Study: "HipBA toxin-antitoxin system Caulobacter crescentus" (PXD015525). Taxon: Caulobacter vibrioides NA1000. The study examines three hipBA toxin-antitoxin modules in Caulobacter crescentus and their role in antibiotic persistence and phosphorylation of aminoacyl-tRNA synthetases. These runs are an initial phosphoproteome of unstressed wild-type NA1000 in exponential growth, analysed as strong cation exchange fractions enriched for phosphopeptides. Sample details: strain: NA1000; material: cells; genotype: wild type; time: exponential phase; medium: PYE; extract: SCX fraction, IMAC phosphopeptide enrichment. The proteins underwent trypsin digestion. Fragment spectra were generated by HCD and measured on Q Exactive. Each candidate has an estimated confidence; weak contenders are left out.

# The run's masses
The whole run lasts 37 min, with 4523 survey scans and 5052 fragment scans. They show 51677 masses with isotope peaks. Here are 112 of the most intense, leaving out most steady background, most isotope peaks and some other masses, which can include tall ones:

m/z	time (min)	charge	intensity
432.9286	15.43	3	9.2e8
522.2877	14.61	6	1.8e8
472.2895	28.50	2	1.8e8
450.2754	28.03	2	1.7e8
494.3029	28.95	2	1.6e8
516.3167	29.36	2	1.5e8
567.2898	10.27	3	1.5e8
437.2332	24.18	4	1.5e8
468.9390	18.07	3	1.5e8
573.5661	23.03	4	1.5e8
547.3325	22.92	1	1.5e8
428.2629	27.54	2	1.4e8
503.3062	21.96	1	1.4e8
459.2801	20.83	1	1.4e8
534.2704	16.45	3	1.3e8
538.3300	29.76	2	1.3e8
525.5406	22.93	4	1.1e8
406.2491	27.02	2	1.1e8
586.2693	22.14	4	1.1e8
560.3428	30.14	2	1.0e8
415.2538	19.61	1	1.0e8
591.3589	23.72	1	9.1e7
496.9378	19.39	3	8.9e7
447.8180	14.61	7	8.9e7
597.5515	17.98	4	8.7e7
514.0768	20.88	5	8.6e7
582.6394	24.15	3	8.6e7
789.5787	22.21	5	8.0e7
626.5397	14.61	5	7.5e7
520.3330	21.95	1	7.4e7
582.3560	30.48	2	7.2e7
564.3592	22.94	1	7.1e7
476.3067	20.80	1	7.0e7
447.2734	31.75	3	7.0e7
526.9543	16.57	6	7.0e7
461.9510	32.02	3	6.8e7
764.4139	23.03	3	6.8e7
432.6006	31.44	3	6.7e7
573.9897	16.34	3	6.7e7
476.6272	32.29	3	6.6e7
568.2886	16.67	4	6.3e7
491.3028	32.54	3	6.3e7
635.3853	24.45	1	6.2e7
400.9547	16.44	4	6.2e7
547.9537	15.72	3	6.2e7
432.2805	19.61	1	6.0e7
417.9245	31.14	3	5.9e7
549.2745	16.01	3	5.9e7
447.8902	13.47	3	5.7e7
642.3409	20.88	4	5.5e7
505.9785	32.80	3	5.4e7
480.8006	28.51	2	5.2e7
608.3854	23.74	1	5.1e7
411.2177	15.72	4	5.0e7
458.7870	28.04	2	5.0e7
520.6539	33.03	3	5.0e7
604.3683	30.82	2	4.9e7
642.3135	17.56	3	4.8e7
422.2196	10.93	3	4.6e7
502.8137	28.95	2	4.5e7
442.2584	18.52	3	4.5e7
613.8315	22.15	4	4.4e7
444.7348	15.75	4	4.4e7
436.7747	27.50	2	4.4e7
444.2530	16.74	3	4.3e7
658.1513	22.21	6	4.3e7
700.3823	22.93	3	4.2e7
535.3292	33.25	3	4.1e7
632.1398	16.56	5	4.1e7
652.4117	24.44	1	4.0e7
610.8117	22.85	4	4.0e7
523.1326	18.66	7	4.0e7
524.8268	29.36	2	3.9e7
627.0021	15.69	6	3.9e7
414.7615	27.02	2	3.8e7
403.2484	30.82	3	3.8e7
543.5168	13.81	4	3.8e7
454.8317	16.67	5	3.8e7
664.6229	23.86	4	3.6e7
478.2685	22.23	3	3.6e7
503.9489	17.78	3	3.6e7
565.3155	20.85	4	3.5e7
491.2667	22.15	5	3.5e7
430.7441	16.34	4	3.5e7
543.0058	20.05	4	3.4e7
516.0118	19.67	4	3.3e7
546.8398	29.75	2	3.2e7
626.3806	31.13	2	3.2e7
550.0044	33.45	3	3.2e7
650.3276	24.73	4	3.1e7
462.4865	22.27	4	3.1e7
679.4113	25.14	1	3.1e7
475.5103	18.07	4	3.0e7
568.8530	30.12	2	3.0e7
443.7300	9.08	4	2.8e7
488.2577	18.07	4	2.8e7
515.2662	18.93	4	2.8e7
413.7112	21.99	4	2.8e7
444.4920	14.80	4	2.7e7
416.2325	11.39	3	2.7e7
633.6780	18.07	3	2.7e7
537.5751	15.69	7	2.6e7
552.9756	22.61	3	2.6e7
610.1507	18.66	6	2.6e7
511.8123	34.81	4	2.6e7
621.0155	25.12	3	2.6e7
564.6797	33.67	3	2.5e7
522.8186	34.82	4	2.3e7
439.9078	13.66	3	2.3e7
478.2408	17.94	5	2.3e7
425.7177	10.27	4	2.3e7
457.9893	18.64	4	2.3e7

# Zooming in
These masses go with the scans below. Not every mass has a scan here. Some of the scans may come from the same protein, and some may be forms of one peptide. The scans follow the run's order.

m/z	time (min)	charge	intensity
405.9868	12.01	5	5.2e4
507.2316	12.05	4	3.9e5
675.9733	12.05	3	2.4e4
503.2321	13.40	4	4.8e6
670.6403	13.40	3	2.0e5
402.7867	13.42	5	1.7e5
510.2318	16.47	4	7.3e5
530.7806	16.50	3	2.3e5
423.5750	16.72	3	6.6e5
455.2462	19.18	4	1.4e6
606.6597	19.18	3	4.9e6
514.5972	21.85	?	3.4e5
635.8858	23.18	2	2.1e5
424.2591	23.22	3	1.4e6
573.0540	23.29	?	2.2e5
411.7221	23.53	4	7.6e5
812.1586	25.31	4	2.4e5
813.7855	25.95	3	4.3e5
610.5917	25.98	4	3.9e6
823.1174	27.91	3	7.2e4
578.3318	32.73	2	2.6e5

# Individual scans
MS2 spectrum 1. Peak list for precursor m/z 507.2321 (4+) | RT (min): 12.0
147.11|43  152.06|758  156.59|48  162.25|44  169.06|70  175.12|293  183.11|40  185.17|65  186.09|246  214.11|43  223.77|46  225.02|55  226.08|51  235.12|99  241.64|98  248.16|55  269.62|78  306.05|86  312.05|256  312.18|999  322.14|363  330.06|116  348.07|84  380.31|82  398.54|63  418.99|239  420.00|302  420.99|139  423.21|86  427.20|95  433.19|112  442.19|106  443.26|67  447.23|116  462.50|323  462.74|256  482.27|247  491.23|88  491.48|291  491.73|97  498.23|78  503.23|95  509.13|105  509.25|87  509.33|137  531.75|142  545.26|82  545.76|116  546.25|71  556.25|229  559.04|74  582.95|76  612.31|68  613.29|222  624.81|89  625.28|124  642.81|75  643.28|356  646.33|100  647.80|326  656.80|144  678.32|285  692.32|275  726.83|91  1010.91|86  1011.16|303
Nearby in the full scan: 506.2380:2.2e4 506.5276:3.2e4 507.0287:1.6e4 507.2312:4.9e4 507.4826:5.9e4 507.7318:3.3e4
Peptide: SRLM[Oxidation]ASERDYSASEDHR
Confidence in the match: almost certain
Protein: TonB-dependent outer membrane receptor (CCNA_01034, A0A0H3C8G9)
Explained peaks:
mz,ion
156.59,y2++
175.12,y1+
186.09,y4+++
214.11,y3++
269.62,y4-H2O++
312.18,y2+
322.14,y5++
427.20,y3+
491.23,prec-CH4SO++++
531.75,b9++
556.25,y4+
613.29,b10++
625.28,y5-H2O+
643.28,y5+
647.80,b11-H2O++
656.80,b11++
692.32,b12++
726.83,b13-H2O++

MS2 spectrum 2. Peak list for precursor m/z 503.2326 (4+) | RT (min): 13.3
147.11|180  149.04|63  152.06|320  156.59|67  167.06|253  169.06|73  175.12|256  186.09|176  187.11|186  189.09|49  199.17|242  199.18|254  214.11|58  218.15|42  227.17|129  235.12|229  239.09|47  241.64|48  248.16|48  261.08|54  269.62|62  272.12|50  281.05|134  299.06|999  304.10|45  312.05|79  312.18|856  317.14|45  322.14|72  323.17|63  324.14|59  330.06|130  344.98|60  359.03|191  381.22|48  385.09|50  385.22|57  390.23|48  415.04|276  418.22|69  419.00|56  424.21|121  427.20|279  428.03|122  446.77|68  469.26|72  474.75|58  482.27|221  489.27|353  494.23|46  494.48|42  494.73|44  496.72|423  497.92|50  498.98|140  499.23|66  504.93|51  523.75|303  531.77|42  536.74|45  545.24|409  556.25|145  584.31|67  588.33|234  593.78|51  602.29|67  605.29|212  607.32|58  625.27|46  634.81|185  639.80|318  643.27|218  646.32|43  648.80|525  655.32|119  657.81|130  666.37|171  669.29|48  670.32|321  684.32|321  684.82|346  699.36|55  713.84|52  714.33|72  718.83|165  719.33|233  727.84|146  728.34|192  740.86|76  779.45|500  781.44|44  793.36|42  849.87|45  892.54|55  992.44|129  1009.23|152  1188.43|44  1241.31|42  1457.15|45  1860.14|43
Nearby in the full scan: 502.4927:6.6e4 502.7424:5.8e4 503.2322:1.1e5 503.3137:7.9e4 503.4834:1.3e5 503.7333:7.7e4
Relative to scan 1, this peptide measures about 16.00 Da lighter. The peaks in common include that scan's y2+, y2++, y3+, y3++, y4+, y4+++, y5+ and y5++. Shifted by that mass, divided by the ion's charge: scan 1's b9++ to 523.75, b10++ to 605.29, b11++ to 648.80, b12++ to 684.32.
Peptide: SRLMASERDYSASEDHR
Confidence in the match: almost certain
Protein: TonB-dependent outer membrane receptor (CCNA_01034, A0A0H3C8G9)
Explained peaks:
mz,ion
156.59,y2++
175.12,y1+
186.09,y4+++
214.11,y3++
269.62,y4-H2O++
312.18,y2+
322.14,y5++
427.20,y3+
498.98,prec-NH3++++
499.23,prec-NH3++++ M+1
523.75,b9++
556.25,y4+
605.29,b10++
625.27,y5-H2O+
639.80,b11-H2O++
643.27,y5+
648.80,b11++
684.32,b12++
684.82,b12++ M+1
718.83,b13-H2O++
719.33,b13-NH3++
727.84,b13++
728.34,b13++ M+1
849.87,b15++

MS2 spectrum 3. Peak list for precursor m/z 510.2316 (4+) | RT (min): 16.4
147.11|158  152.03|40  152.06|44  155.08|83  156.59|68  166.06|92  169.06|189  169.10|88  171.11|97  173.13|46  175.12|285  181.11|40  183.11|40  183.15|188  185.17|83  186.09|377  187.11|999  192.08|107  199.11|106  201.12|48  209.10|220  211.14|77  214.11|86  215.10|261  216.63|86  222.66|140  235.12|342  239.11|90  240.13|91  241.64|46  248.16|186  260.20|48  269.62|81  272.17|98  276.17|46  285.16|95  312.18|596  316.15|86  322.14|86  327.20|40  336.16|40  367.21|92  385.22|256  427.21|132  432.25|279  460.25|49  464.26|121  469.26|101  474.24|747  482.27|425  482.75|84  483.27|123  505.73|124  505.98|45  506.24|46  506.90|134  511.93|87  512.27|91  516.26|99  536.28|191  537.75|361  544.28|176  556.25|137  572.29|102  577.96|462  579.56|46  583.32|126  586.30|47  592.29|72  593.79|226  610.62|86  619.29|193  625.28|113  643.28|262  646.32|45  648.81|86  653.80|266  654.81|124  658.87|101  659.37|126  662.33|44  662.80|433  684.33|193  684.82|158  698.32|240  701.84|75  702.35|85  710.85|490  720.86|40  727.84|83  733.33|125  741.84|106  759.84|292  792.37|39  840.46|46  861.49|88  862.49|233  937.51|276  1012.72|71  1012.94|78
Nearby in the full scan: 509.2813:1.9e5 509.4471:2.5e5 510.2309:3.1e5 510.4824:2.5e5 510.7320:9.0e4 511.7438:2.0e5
Compared with scan 2, this peptide measures about 28.00 Da heavier. Shared peaks include that scan's y2+, y2++, y3+, y3++, y4+, y4+++, y5+ and y5++. Moved by the same mass, divided by the ion's charge: scan 2's b9++ to 537.75, b10++ to 619.29, b11++ to 662.80, b12++ to 698.32, b13++ to 741.84.
Peptide: [Formyl]-SRLMASERDYSASEDHR
Confidence in the match: highly likely
Protein: TonB-dependent outer membrane receptor (CCNA_01034, A0A0H3C8G9)
Explained peaks:
mz,ion
156.59,y2++
175.12,y1+
186.09,y4+++
214.11,y3++
269.62,y4-H2O++
312.18,y2+
322.14,y5++
367.21,b3-H2O+
385.22,b3+
427.21,y3+
505.73,prec-H2O++++
505.98,prec-NH3++++
506.24,prec-NH3++++ M+1
516.26,b4+
537.75,b9++
556.25,y4+
619.29,b10++
643.28,y5+
653.80,b11-H2O++
662.80,b11++
698.32,b12++
733.33,b13-NH3++
741.84,b13++

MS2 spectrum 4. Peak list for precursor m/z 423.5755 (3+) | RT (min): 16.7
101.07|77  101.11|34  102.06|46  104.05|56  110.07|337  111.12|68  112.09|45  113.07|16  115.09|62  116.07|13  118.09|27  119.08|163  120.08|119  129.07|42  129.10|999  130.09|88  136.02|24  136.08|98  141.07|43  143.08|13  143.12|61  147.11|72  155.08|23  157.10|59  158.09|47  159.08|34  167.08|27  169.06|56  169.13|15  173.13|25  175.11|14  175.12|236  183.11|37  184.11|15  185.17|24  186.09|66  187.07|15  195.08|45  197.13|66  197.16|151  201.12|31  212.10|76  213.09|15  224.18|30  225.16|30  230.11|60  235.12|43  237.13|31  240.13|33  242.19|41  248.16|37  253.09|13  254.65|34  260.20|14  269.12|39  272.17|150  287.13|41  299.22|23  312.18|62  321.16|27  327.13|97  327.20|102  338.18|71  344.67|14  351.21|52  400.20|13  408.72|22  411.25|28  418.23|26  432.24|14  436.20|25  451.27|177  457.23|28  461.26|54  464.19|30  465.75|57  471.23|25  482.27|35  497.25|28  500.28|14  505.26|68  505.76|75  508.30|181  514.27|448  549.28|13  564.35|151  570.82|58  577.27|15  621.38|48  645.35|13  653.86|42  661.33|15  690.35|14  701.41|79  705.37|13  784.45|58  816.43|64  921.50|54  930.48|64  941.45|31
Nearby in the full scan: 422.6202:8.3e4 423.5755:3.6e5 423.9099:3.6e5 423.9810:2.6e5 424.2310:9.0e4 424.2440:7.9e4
Peptide: KLPNDHLIYR
Confidence in the match: almost certain
Protein: DUF4159 domain-containing protein (CCNA_02916, A0A0H3CBS4)
Explained peaks:
mz,ion
101.11,a1+
110.07,imm(H)
112.09,imm(R-NH3)
136.08,imm(Y)
158.09,y1-NH3+
175.12,y1+
224.18,b2-H2O+
225.16,b2-NH3+
242.19,b2+
321.16,y2-NH3+
327.13,internal PND
338.18,y2+
344.67,b6-NH3++
351.21,y5++
408.72,y6++
451.27,y3+
457.23,y7-NH3++
464.19,internal PNDH
465.75,y7++
505.26,y8-H2O++
505.76,y8-NH3++
514.27,y8++
564.35,y4+
570.82,y9++
577.27,internal PNDHL
690.35,internal PNDHLI
701.41,y5+
705.37,b6+
816.43,y6+
930.48,y7+

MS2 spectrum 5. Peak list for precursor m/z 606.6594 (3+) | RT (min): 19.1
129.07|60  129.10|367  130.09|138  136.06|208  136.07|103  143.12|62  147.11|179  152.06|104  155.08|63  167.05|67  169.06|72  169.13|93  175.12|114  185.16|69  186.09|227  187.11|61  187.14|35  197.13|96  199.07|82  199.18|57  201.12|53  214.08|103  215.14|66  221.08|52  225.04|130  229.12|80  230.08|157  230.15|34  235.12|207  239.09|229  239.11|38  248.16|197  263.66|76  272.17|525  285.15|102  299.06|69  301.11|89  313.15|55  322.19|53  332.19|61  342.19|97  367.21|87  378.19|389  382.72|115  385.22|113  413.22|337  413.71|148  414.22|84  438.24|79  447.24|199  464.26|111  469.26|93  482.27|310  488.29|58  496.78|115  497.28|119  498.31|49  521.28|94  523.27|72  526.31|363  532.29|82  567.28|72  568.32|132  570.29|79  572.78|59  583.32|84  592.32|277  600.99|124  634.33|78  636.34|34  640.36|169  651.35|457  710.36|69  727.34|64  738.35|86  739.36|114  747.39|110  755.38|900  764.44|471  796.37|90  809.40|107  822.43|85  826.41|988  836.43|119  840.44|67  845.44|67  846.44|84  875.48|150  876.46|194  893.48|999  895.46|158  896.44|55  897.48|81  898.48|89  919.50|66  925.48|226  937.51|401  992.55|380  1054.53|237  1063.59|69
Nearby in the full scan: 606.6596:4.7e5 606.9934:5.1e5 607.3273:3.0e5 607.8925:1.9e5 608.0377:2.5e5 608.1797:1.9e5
Peptide: RGQALNDAVEIYRGQK
Confidence in the match: almost certain
Protein: Prolyl endopeptidase family (CCNA_03801, A0A0H3CCK4)
Explained peaks:
mz,ion
129.10,y1-H2O+
130.09,y1-NH3+
136.07,imm(Y)
147.11,y1+
186.09,internal GQ
201.12,internal VE-CO
229.12,internal VE
230.08,internal ND
263.66,b5++
301.11,internal NDA
332.19,y3+
342.19,b3+
378.19,b7++
382.72,y6++
413.22,b4+
413.71,b8++
438.24,y7-H2O++
447.24,y7++
488.29,y4+
496.78,y8++
497.28,y8++ M+1
498.31,a5+
526.31,b5+
532.29,y9++
600.99,prec-NH3+++
634.33,y5-NH3+
640.36,b6+
651.35,y5+
738.35,b7-NH3+
755.38,b7+
764.44,y6+
826.41,b8+
836.43,b15++
875.48,y7-H2O+
876.46,y7-NH3+
893.48,y7+
925.48,b9+
992.55,y8+
1054.53,b10+
1063.59,y9+

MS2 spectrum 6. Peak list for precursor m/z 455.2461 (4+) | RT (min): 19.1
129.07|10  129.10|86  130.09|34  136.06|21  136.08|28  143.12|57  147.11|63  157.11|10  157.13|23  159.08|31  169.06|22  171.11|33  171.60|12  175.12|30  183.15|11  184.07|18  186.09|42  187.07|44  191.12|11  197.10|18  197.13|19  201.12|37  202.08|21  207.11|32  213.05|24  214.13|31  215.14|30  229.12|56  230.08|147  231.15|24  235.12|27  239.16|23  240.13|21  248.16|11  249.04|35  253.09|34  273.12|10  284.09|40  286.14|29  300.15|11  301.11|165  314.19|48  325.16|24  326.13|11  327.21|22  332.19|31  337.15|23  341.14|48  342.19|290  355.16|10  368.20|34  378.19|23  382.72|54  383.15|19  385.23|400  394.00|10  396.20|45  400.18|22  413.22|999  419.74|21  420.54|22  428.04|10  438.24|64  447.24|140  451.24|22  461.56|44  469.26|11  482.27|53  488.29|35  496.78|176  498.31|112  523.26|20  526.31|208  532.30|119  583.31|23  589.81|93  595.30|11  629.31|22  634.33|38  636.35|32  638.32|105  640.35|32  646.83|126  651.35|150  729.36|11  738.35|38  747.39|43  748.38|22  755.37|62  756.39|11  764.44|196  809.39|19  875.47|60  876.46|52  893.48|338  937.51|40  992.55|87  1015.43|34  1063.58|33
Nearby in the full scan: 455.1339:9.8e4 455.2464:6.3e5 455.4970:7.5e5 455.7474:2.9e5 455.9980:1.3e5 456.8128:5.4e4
Same neutral mass as scan 5, at another charge and at about the same time. Shared peaks include scan 5's y6+, y6++, y7+, y7++, y8+, y8++, y9+ and y9++.
Peptide: RGQALNDAVEIYRGQK
Confidence in the match: almost certain
Protein: Prolyl endopeptidase family (CCNA_03801, A0A0H3CCK4)
Explained peaks:
mz,ion
129.10,y1-H2O+
130.09,y1-NH3+
136.08,imm(Y)
143.12,internal AV-CO
147.11,y1+
159.08,internal DA-CO
171.11,internal AV
171.60,b3++
186.09,internal GQ
187.07,internal DA
197.10,b2-NH3+
201.12,internal VE-CO
202.08,internal ND-CO
207.11,b4++
214.13,b2+
229.12,internal VE
230.08,internal ND
286.14,internal DAV
300.15,internal AVE
301.11,internal NDA
314.19,a3+
325.16,b3-NH3+
332.19,y3+
342.19,b3+
378.19,b7++
382.72,y6++
385.23,a4+
396.20,b4-NH3+
400.18,internal NDAV
413.22,b4+
438.24,y7-H2O++
447.24,y7++
488.29,y4+
496.78,y8++
498.31,a5+
526.31,b5+
532.30,y9++
589.81,y10++
634.33,y5-NH3+
638.32,y11-NH3++
640.35,b6+
646.83,y11++
651.35,y5+
738.35,b7-NH3+
755.37,b7+
764.44,y6+
809.39,b8-NH3+
875.47,y7-H2O+
893.48,y7+
992.55,y8+
1063.58,y9+

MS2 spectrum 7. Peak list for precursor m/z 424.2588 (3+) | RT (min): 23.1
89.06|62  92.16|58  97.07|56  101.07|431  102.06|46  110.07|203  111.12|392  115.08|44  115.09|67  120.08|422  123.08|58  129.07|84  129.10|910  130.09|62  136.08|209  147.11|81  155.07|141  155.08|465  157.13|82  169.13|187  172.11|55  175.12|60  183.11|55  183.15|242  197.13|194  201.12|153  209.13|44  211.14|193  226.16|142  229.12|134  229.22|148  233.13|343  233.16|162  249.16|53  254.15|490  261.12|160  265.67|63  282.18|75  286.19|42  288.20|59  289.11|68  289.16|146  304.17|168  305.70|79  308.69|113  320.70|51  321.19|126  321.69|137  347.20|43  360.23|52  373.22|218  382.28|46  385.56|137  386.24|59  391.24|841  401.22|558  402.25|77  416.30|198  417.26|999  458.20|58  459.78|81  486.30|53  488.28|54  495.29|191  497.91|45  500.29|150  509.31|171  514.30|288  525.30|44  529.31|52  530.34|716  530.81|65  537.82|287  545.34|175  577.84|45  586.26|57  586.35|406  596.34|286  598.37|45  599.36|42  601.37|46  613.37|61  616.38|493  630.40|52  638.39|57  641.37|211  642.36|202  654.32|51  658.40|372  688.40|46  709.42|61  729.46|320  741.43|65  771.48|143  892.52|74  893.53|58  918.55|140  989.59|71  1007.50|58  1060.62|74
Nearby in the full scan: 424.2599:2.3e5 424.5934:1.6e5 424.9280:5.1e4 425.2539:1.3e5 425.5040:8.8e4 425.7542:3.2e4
Peptide: VPGVFIQLGGRK
Confidence in the match: almost certain
Protein: N-acyl-L-amino acid amidohydrolase (CCNA_02540, A0A0H3C9C6)
Explained peaks:
mz,ion
101.07,imm(Q)
120.08,imm(F)
129.10,y1-H2O+
130.09,y1-NH3+
147.11,y1+
169.13,a2+
172.11,y3-NH3++
197.13,b2+
209.13,y4++
226.16,a3+
254.15,b3+
265.67,y5++
286.19,y2-NH3+
304.17,internal GVF
321.19,y6-NH3++
360.23,y3+
386.24,y7++
391.24,y11+++
401.22,internal PGVF
417.26,y4+
459.78,y8++
488.28,internal VFIQ
500.29,b5+
509.31,y9++
514.30,internal PGVFI
529.31,y10-NH3++
530.34,y5+
537.82,y10++
577.84,y11-NH3++
586.35,y11++
613.37,b6+
641.37,y6-NH3+
642.36,internal PGVFIQ
658.40,y6+
741.43,b7+
771.48,y7+
893.53,b9-H2O+
918.55,y8+

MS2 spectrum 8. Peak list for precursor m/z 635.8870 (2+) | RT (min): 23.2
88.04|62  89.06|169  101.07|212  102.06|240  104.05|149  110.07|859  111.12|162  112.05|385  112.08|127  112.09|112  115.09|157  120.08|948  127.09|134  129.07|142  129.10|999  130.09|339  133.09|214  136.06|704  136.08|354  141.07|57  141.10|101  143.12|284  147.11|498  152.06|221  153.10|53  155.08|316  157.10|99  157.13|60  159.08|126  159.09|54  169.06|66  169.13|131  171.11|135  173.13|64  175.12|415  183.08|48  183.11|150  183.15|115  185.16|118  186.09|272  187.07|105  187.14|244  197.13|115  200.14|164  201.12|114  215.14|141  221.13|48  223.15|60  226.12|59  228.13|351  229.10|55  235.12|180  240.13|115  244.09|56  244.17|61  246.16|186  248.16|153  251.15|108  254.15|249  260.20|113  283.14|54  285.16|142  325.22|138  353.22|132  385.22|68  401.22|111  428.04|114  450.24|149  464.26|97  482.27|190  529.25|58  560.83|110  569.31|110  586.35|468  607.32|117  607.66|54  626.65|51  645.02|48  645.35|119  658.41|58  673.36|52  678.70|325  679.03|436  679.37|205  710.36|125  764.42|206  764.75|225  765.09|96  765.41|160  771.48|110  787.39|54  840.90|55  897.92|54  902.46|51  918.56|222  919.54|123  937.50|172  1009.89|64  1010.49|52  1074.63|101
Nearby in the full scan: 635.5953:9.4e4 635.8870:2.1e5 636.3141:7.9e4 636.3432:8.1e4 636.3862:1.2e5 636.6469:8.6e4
Same neutral mass as scan 7, at another charge and at about the same time. Recurring here: scan 7's b2+, b3+, y1+, y6+, y7+, y8+ and y11++.
Peptide: VPGVFIQLGGRK
Confidence in the match: almost certain
Protein: N-acyl-L-amino acid amidohydrolase (CCNA_02540, A0A0H3C9C6)
Explained peaks:
mz,ion
101.07,imm(Q)
112.09,imm(R-NH3)
120.08,imm(F)
129.10,y1-H2O+
130.09,y1-NH3+
147.11,y1+
169.13,a2+
197.13,b2+
254.15,b3+
325.22,a4+
353.22,b4+
482.27,b5-H2O+
586.35,y11++
658.41,y6+
771.48,y7+
918.56,y8+
1074.63,y10+

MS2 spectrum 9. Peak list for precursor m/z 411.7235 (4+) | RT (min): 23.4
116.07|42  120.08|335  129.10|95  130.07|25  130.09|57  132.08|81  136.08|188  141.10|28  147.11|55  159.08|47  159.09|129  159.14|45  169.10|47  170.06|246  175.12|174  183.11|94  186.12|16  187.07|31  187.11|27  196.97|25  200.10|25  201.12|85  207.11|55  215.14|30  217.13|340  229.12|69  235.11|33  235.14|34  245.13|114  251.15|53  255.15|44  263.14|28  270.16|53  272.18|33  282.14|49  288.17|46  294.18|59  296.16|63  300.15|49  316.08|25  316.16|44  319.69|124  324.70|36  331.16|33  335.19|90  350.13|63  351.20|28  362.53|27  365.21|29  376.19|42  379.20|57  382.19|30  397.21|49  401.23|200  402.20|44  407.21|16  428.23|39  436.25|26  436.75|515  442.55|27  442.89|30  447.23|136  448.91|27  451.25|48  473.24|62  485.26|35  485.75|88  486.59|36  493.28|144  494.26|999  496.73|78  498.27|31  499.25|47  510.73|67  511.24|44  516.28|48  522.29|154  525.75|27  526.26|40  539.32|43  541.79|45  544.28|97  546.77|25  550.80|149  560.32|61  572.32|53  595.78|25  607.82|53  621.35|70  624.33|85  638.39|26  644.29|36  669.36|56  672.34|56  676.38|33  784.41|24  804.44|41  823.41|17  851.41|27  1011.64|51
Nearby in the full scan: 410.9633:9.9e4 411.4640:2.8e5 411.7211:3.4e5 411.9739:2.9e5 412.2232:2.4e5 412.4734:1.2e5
Peptide: EVAPFIDAYVAHRR
Confidence in the match: almost certain
Protein: Hydroxyacylglutathione hydrolase (CCNA_00971, A0A0H3C530)
Explained peaks:
mz,ion
120.08,imm(F)
136.08,imm(Y)
141.10,internal AP-CO
159.08,internal DA-CO
169.10,internal AP
175.12,y1+
187.07,internal DA
201.12,a2+
207.11,internal AY-CO
217.13,internal PF-CO
229.12,b2+
235.11,internal AY
235.14,internal YV-CO
245.13,internal PF
263.14,internal YV
270.16,y4++
282.14,b3-H2O+
300.15,b3+
316.16,internal APF
319.69,y5++
350.13,internal DAY
379.20,b4-H2O+
397.21,b4+
401.23,y6++
428.23,y7-NH3++
436.75,y7++
448.91,y11+++
451.25,y3-NH3+
473.24,internal PFID
485.26,y8-H2O++
485.75,y8-NH3++
494.26,y8++
516.28,a5+
522.29,y4-NH3+
526.26,b5-H2O+
539.32,y4+
541.79,y9-H2O++
544.28,b5+
550.80,y9++
621.35,y5-NH3+
624.33,y10++
638.39,y5+
784.41,y6-NH3+
Probable co-eluting peptide: LHMFDVDLPPRDGK (4+), giving y1+ 147.11, b2+ 251.15, b3+ 382.19, y5+ 572.32, b5+ 644.29, y6+ 669.36

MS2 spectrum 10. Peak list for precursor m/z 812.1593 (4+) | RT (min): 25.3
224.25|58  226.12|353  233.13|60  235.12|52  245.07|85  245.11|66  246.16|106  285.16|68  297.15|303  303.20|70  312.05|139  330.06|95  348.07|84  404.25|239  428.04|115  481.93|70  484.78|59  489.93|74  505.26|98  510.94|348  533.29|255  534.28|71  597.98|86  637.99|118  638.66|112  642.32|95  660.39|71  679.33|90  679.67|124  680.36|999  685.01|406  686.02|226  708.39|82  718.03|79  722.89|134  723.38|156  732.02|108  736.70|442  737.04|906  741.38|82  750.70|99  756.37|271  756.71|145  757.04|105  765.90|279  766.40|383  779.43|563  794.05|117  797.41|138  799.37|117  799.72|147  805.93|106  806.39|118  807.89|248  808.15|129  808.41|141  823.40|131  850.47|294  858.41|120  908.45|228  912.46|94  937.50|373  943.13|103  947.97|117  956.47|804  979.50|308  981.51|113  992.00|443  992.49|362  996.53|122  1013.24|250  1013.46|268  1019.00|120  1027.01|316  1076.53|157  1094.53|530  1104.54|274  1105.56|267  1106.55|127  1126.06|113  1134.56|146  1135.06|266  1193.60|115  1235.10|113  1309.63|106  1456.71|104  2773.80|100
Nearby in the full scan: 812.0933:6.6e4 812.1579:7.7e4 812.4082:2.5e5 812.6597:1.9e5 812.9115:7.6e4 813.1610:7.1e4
Peptide: KADVPRETVPVNHSPYFDVDEAVFETGVK
Confidence in the match: highly likely
Protein: N-acyl-L-amino acid amidohydrolase (CCNA_02540, A0A0H3C9C6)
Explained peaks:
mz,ion
297.15,b3-H2O+
303.20,y3+
404.25,y4+
481.93,b13+++
510.94,b14+++
533.29,y5+
680.36,y6+
685.01,b18+++
718.03,b19+++
750.70,y20+++
756.37,b20+++
765.90,b14++
766.40,b14++ M+1
779.43,y7+
799.37,b21+++
807.89,prec-NH3++++
850.47,y8+
858.41,y15++
912.46,y24+++
979.50,y9+
996.53,b9+
1027.01,b18++
1076.53,b19++
1094.53,y10+
1193.60,y11+

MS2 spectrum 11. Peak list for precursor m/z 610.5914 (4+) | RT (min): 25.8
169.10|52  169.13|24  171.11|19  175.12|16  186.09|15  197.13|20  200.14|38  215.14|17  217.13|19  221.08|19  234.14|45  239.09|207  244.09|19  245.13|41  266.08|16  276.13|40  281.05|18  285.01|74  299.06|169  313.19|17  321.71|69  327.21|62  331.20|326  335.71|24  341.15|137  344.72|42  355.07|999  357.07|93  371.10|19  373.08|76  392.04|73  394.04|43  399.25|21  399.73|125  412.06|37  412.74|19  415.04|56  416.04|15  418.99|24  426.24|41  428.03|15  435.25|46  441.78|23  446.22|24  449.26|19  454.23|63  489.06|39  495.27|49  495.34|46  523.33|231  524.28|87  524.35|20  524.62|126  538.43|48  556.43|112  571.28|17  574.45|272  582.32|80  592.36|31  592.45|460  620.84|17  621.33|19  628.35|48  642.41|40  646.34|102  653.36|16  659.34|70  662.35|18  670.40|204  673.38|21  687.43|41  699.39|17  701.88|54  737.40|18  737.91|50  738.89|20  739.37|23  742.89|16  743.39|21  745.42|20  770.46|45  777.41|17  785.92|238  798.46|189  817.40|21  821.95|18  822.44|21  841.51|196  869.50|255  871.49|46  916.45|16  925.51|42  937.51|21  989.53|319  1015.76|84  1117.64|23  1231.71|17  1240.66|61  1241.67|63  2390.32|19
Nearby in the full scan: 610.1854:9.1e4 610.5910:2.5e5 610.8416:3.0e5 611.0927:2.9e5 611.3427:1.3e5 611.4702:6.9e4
Peptide: AVRPVFQAPAGDLKPFVSIDPSK
Confidence in the match: almost certain
Protein: Homoserine dehydrogenase (CCNA_01447, A0A0H3C7Y3)
Explained peaks:
mz,ion
171.11,b2+
234.14,y2+
244.09,internal AGD
313.19,y3-H2O+
327.21,b3+
331.20,y3+
335.71,b6++
341.15,internal PAGD
399.73,b7++
435.25,b8++
446.22,y4+
454.23,internal PAGDL
495.27,y9++
495.34,a5+
523.33,b5+
582.32,internal PAGDLK
642.41,a6+
646.34,y6+
659.34,internal PFVSID
670.40,b6+
701.88,y13++
737.40,y14++
745.42,y7+
777.41,y15-NH3++
785.92,y15++
798.46,b7+
841.51,a8+
869.50,b8+
989.53,y9+

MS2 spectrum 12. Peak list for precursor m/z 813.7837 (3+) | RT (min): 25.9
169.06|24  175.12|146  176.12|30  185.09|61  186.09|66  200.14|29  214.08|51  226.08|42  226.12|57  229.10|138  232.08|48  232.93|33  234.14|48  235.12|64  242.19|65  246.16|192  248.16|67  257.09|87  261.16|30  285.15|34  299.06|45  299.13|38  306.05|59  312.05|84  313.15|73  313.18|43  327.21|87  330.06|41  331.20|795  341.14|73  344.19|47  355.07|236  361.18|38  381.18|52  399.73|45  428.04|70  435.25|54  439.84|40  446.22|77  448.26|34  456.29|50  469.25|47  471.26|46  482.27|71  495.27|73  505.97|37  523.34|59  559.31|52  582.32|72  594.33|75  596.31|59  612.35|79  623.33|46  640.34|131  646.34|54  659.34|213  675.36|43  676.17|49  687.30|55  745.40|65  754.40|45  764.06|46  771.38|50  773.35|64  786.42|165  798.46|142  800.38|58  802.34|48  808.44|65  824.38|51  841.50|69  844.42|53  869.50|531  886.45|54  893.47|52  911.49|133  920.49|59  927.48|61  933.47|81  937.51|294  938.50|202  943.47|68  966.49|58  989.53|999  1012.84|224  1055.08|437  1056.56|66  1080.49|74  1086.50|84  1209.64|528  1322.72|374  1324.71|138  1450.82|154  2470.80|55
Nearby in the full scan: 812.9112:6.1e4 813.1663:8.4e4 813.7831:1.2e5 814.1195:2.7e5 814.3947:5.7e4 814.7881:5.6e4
Same neutral mass as scan 11, at another charge and at about the same time. The peaks in common include scan 11's b8++, y2+, y3+, y4+, y6+, y7+, y9+ and y9++.
Peptide: AVRPVFQAPAGDLKPFVSIDPSK
Confidence in the match: almost certain
Protein: Homoserine dehydrogenase (CCNA_01447, A0A0H3C7Y3)
Explained peaks:
mz,ion
185.09,internal PS
226.12,internal PAG
234.14,y2+
242.19,internal LK
313.18,y3-H2O+
327.21,b3+
331.20,y3+
341.14,internal PAGD
344.19,internal PVF
399.73,b7++
435.25,b8++
446.22,y4+
495.27,y9++
523.34,b5+
559.31,y5+
582.32,internal PAGDLK
596.31,b12-H2O++
646.34,y6+
659.34,internal PFVSID
745.40,y7+
798.46,b7+
841.50,a8+
869.50,b8+
989.53,y9+
1055.08,b20++
1209.64,b12+
1322.72,b13+
1450.82,b14+

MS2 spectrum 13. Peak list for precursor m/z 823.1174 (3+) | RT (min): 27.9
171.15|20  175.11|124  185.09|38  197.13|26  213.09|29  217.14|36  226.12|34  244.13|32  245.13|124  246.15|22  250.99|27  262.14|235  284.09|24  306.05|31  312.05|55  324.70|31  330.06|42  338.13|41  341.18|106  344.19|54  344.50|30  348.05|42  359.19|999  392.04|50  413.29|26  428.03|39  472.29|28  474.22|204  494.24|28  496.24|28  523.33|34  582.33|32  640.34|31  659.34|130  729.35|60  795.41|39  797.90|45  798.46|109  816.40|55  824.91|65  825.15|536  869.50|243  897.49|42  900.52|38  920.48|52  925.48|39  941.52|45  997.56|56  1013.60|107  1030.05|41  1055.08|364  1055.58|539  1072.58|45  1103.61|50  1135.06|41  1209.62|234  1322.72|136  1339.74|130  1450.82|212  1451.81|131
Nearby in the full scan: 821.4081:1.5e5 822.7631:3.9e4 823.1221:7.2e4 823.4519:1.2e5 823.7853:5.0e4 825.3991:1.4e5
Compared with scan 11, the neutral mass is about 27.99 Da heavier. The peaks in common include that scan's b5+, b7+ and b8+. Moved by the same mass: scan 11's y2+ to 262.14, y3+ to 359.19, y4+ to 474.22.
Peptide: AVRPVFQAPAGDLKPFVSIDPSK[Formyl]
Confidence in the match: highly likely
Protein: Homoserine dehydrogenase (CCNA_01447, A0A0H3C7Y3)
Explained peaks:
mz,ion
175.11,y1+
185.09,internal PS
197.13,internal PV
213.09,internal DP
217.14,internal PF-CO
226.12,internal PAG
244.13,y2-H2O+
245.13,internal PF
262.14,y2+
341.18,y3-H2O+
344.19,internal PVF
359.19,y3+
472.29,internal KPFV
474.22,y4+
523.33,b5+
582.33,internal PAGDLK
640.34,internal PVFQAP
659.34,internal PFVSID
798.46,b7+
869.50,b8+
897.49,b17++
920.48,y8+
997.56,b19++
1055.08,b20++
1055.58,b20++ M+1
1103.61,b21++
1209.62,b12+
1322.72,b13+
1450.82,b14+

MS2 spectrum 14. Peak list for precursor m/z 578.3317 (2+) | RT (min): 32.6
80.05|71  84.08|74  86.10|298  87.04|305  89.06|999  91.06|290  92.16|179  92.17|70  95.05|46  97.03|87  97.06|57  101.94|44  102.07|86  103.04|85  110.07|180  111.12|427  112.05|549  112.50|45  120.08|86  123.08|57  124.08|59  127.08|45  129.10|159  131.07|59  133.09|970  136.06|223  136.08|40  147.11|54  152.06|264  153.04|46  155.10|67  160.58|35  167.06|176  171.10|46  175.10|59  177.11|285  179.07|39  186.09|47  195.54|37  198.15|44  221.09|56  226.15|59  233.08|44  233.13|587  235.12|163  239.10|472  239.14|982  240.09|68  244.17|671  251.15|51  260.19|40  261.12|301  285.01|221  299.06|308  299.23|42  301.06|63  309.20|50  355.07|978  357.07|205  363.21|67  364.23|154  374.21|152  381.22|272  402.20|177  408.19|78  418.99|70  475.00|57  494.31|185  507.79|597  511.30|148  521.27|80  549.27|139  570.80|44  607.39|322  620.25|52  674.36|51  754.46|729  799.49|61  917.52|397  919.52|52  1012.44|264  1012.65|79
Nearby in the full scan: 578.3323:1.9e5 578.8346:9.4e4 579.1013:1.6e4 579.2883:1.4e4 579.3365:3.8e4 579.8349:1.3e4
Peptide: [Formyl]-IPYFLIHPK
Confidence in the match: highly likely
Protein: Prolyl endopeptidase family (CCNA_03801, A0A0H3CCK4)
Explained peaks:
mz,ion
84.08,imm(K-NH3)
86.10,imm(L/I)
110.07,imm(H)
120.08,imm(F)
129.10,y1-H2O+
136.08,imm(Y)
147.11,y1+
226.15,y2-H2O+
239.14,b2+
244.17,y2+
363.21,y3-H2O+
364.23,internal LIH
374.21,a3+
381.22,y3+
402.20,b3+
408.19,internal PYF
494.31,y4+
507.79,y8++
511.30,internal FLIH
521.27,a4+
549.27,b4+
607.39,y5+
754.46,y6+
917.52,y7+

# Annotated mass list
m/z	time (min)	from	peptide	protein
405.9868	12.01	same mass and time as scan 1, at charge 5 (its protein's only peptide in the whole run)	SRLM[Oxidation]ASERDYSASEDHR	TonB-dependent outer membrane receptor (A0A0H3C8G9) (rests on one peptide)
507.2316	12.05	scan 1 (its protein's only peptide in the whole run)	SRLM[Oxidation]ASERDYSASEDHR	TonB-dependent outer membrane receptor (A0A0H3C8G9) (rests on one peptide)
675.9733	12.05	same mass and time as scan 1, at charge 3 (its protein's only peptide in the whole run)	SRLM[Oxidation]ASERDYSASEDHR	TonB-dependent outer membrane receptor (A0A0H3C8G9) (rests on one peptide)
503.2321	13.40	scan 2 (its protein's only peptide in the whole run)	SRLMASERDYSASEDHR	TonB-dependent outer membrane receptor (A0A0H3C8G9) (rests on one peptide)
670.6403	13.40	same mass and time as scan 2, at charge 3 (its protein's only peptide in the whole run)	SRLMASERDYSASEDHR	TonB-dependent outer membrane receptor (A0A0H3C8G9) (rests on one peptide)
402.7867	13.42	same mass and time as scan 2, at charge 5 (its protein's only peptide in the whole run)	SRLMASERDYSASEDHR	TonB-dependent outer membrane receptor (A0A0H3C8G9) (rests on one peptide)
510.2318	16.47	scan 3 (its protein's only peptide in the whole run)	[Formyl]-SRLMASERDYSASEDHR	TonB-dependent outer membrane receptor (A0A0H3C8G9) (rests on one peptide)
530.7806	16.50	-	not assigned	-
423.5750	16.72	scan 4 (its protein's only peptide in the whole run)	KLPNDHLIYR	DUF4159 domain-containing protein (A0A0H3CBS4) (rests on one peptide)
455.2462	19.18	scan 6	RGQALNDAVEIYRGQK	Prolyl endopeptidase family (A0A0H3CCK4)
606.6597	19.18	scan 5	RGQALNDAVEIYRGQK	Prolyl endopeptidase family (A0A0H3CCK4)
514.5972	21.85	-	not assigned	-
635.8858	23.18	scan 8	VPGVFIQLGGRK	N-acyl-L-amino acid amidohydrolase (A0A0H3C9C6)
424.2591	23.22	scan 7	VPGVFIQLGGRK	N-acyl-L-amino acid amidohydrolase (A0A0H3C9C6)
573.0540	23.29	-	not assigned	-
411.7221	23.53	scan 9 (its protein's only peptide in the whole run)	EVAPFIDAYVAHRR	Hydroxyacylglutathione hydrolase (A0A0H3C530) (rests on one peptide)
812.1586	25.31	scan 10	KADVPRETVPVNHSPYFDVDEAVFETGVK	N-acyl-L-amino acid amidohydrolase (A0A0H3C9C6)
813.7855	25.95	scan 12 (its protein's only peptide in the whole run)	AVRPVFQAPAGDLKPFVSIDPSK	Homoserine dehydrogenase (A0A0H3C7Y3) (rests on one peptide)
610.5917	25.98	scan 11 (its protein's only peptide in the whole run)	AVRPVFQAPAGDLKPFVSIDPSK	Homoserine dehydrogenase (A0A0H3C7Y3) (rests on one peptide)
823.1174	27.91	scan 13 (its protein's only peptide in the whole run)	AVRPVFQAPAGDLKPFVSIDPSK[Formyl]	Homoserine dehydrogenase (A0A0H3C7Y3) (rests on one peptide)
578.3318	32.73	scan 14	[Formyl]-IPYFLIHPK	Prolyl endopeptidase family (A0A0H3CCK4)

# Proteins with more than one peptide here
- Scans 5, 6 and 14: 2 peptides of Prolyl endopeptidase family (CCNA_03801, A0A0H3CCK4). These scans cover residues 268-283 and 507-515 of its 753 residues.
- Scans 7, 8 and 10: 2 peptides of N-acyl-L-amino acid amidohydrolase (CCNA_02540, A0A0H3C9C6). These scans cover residues 380-419 of its 432 residues.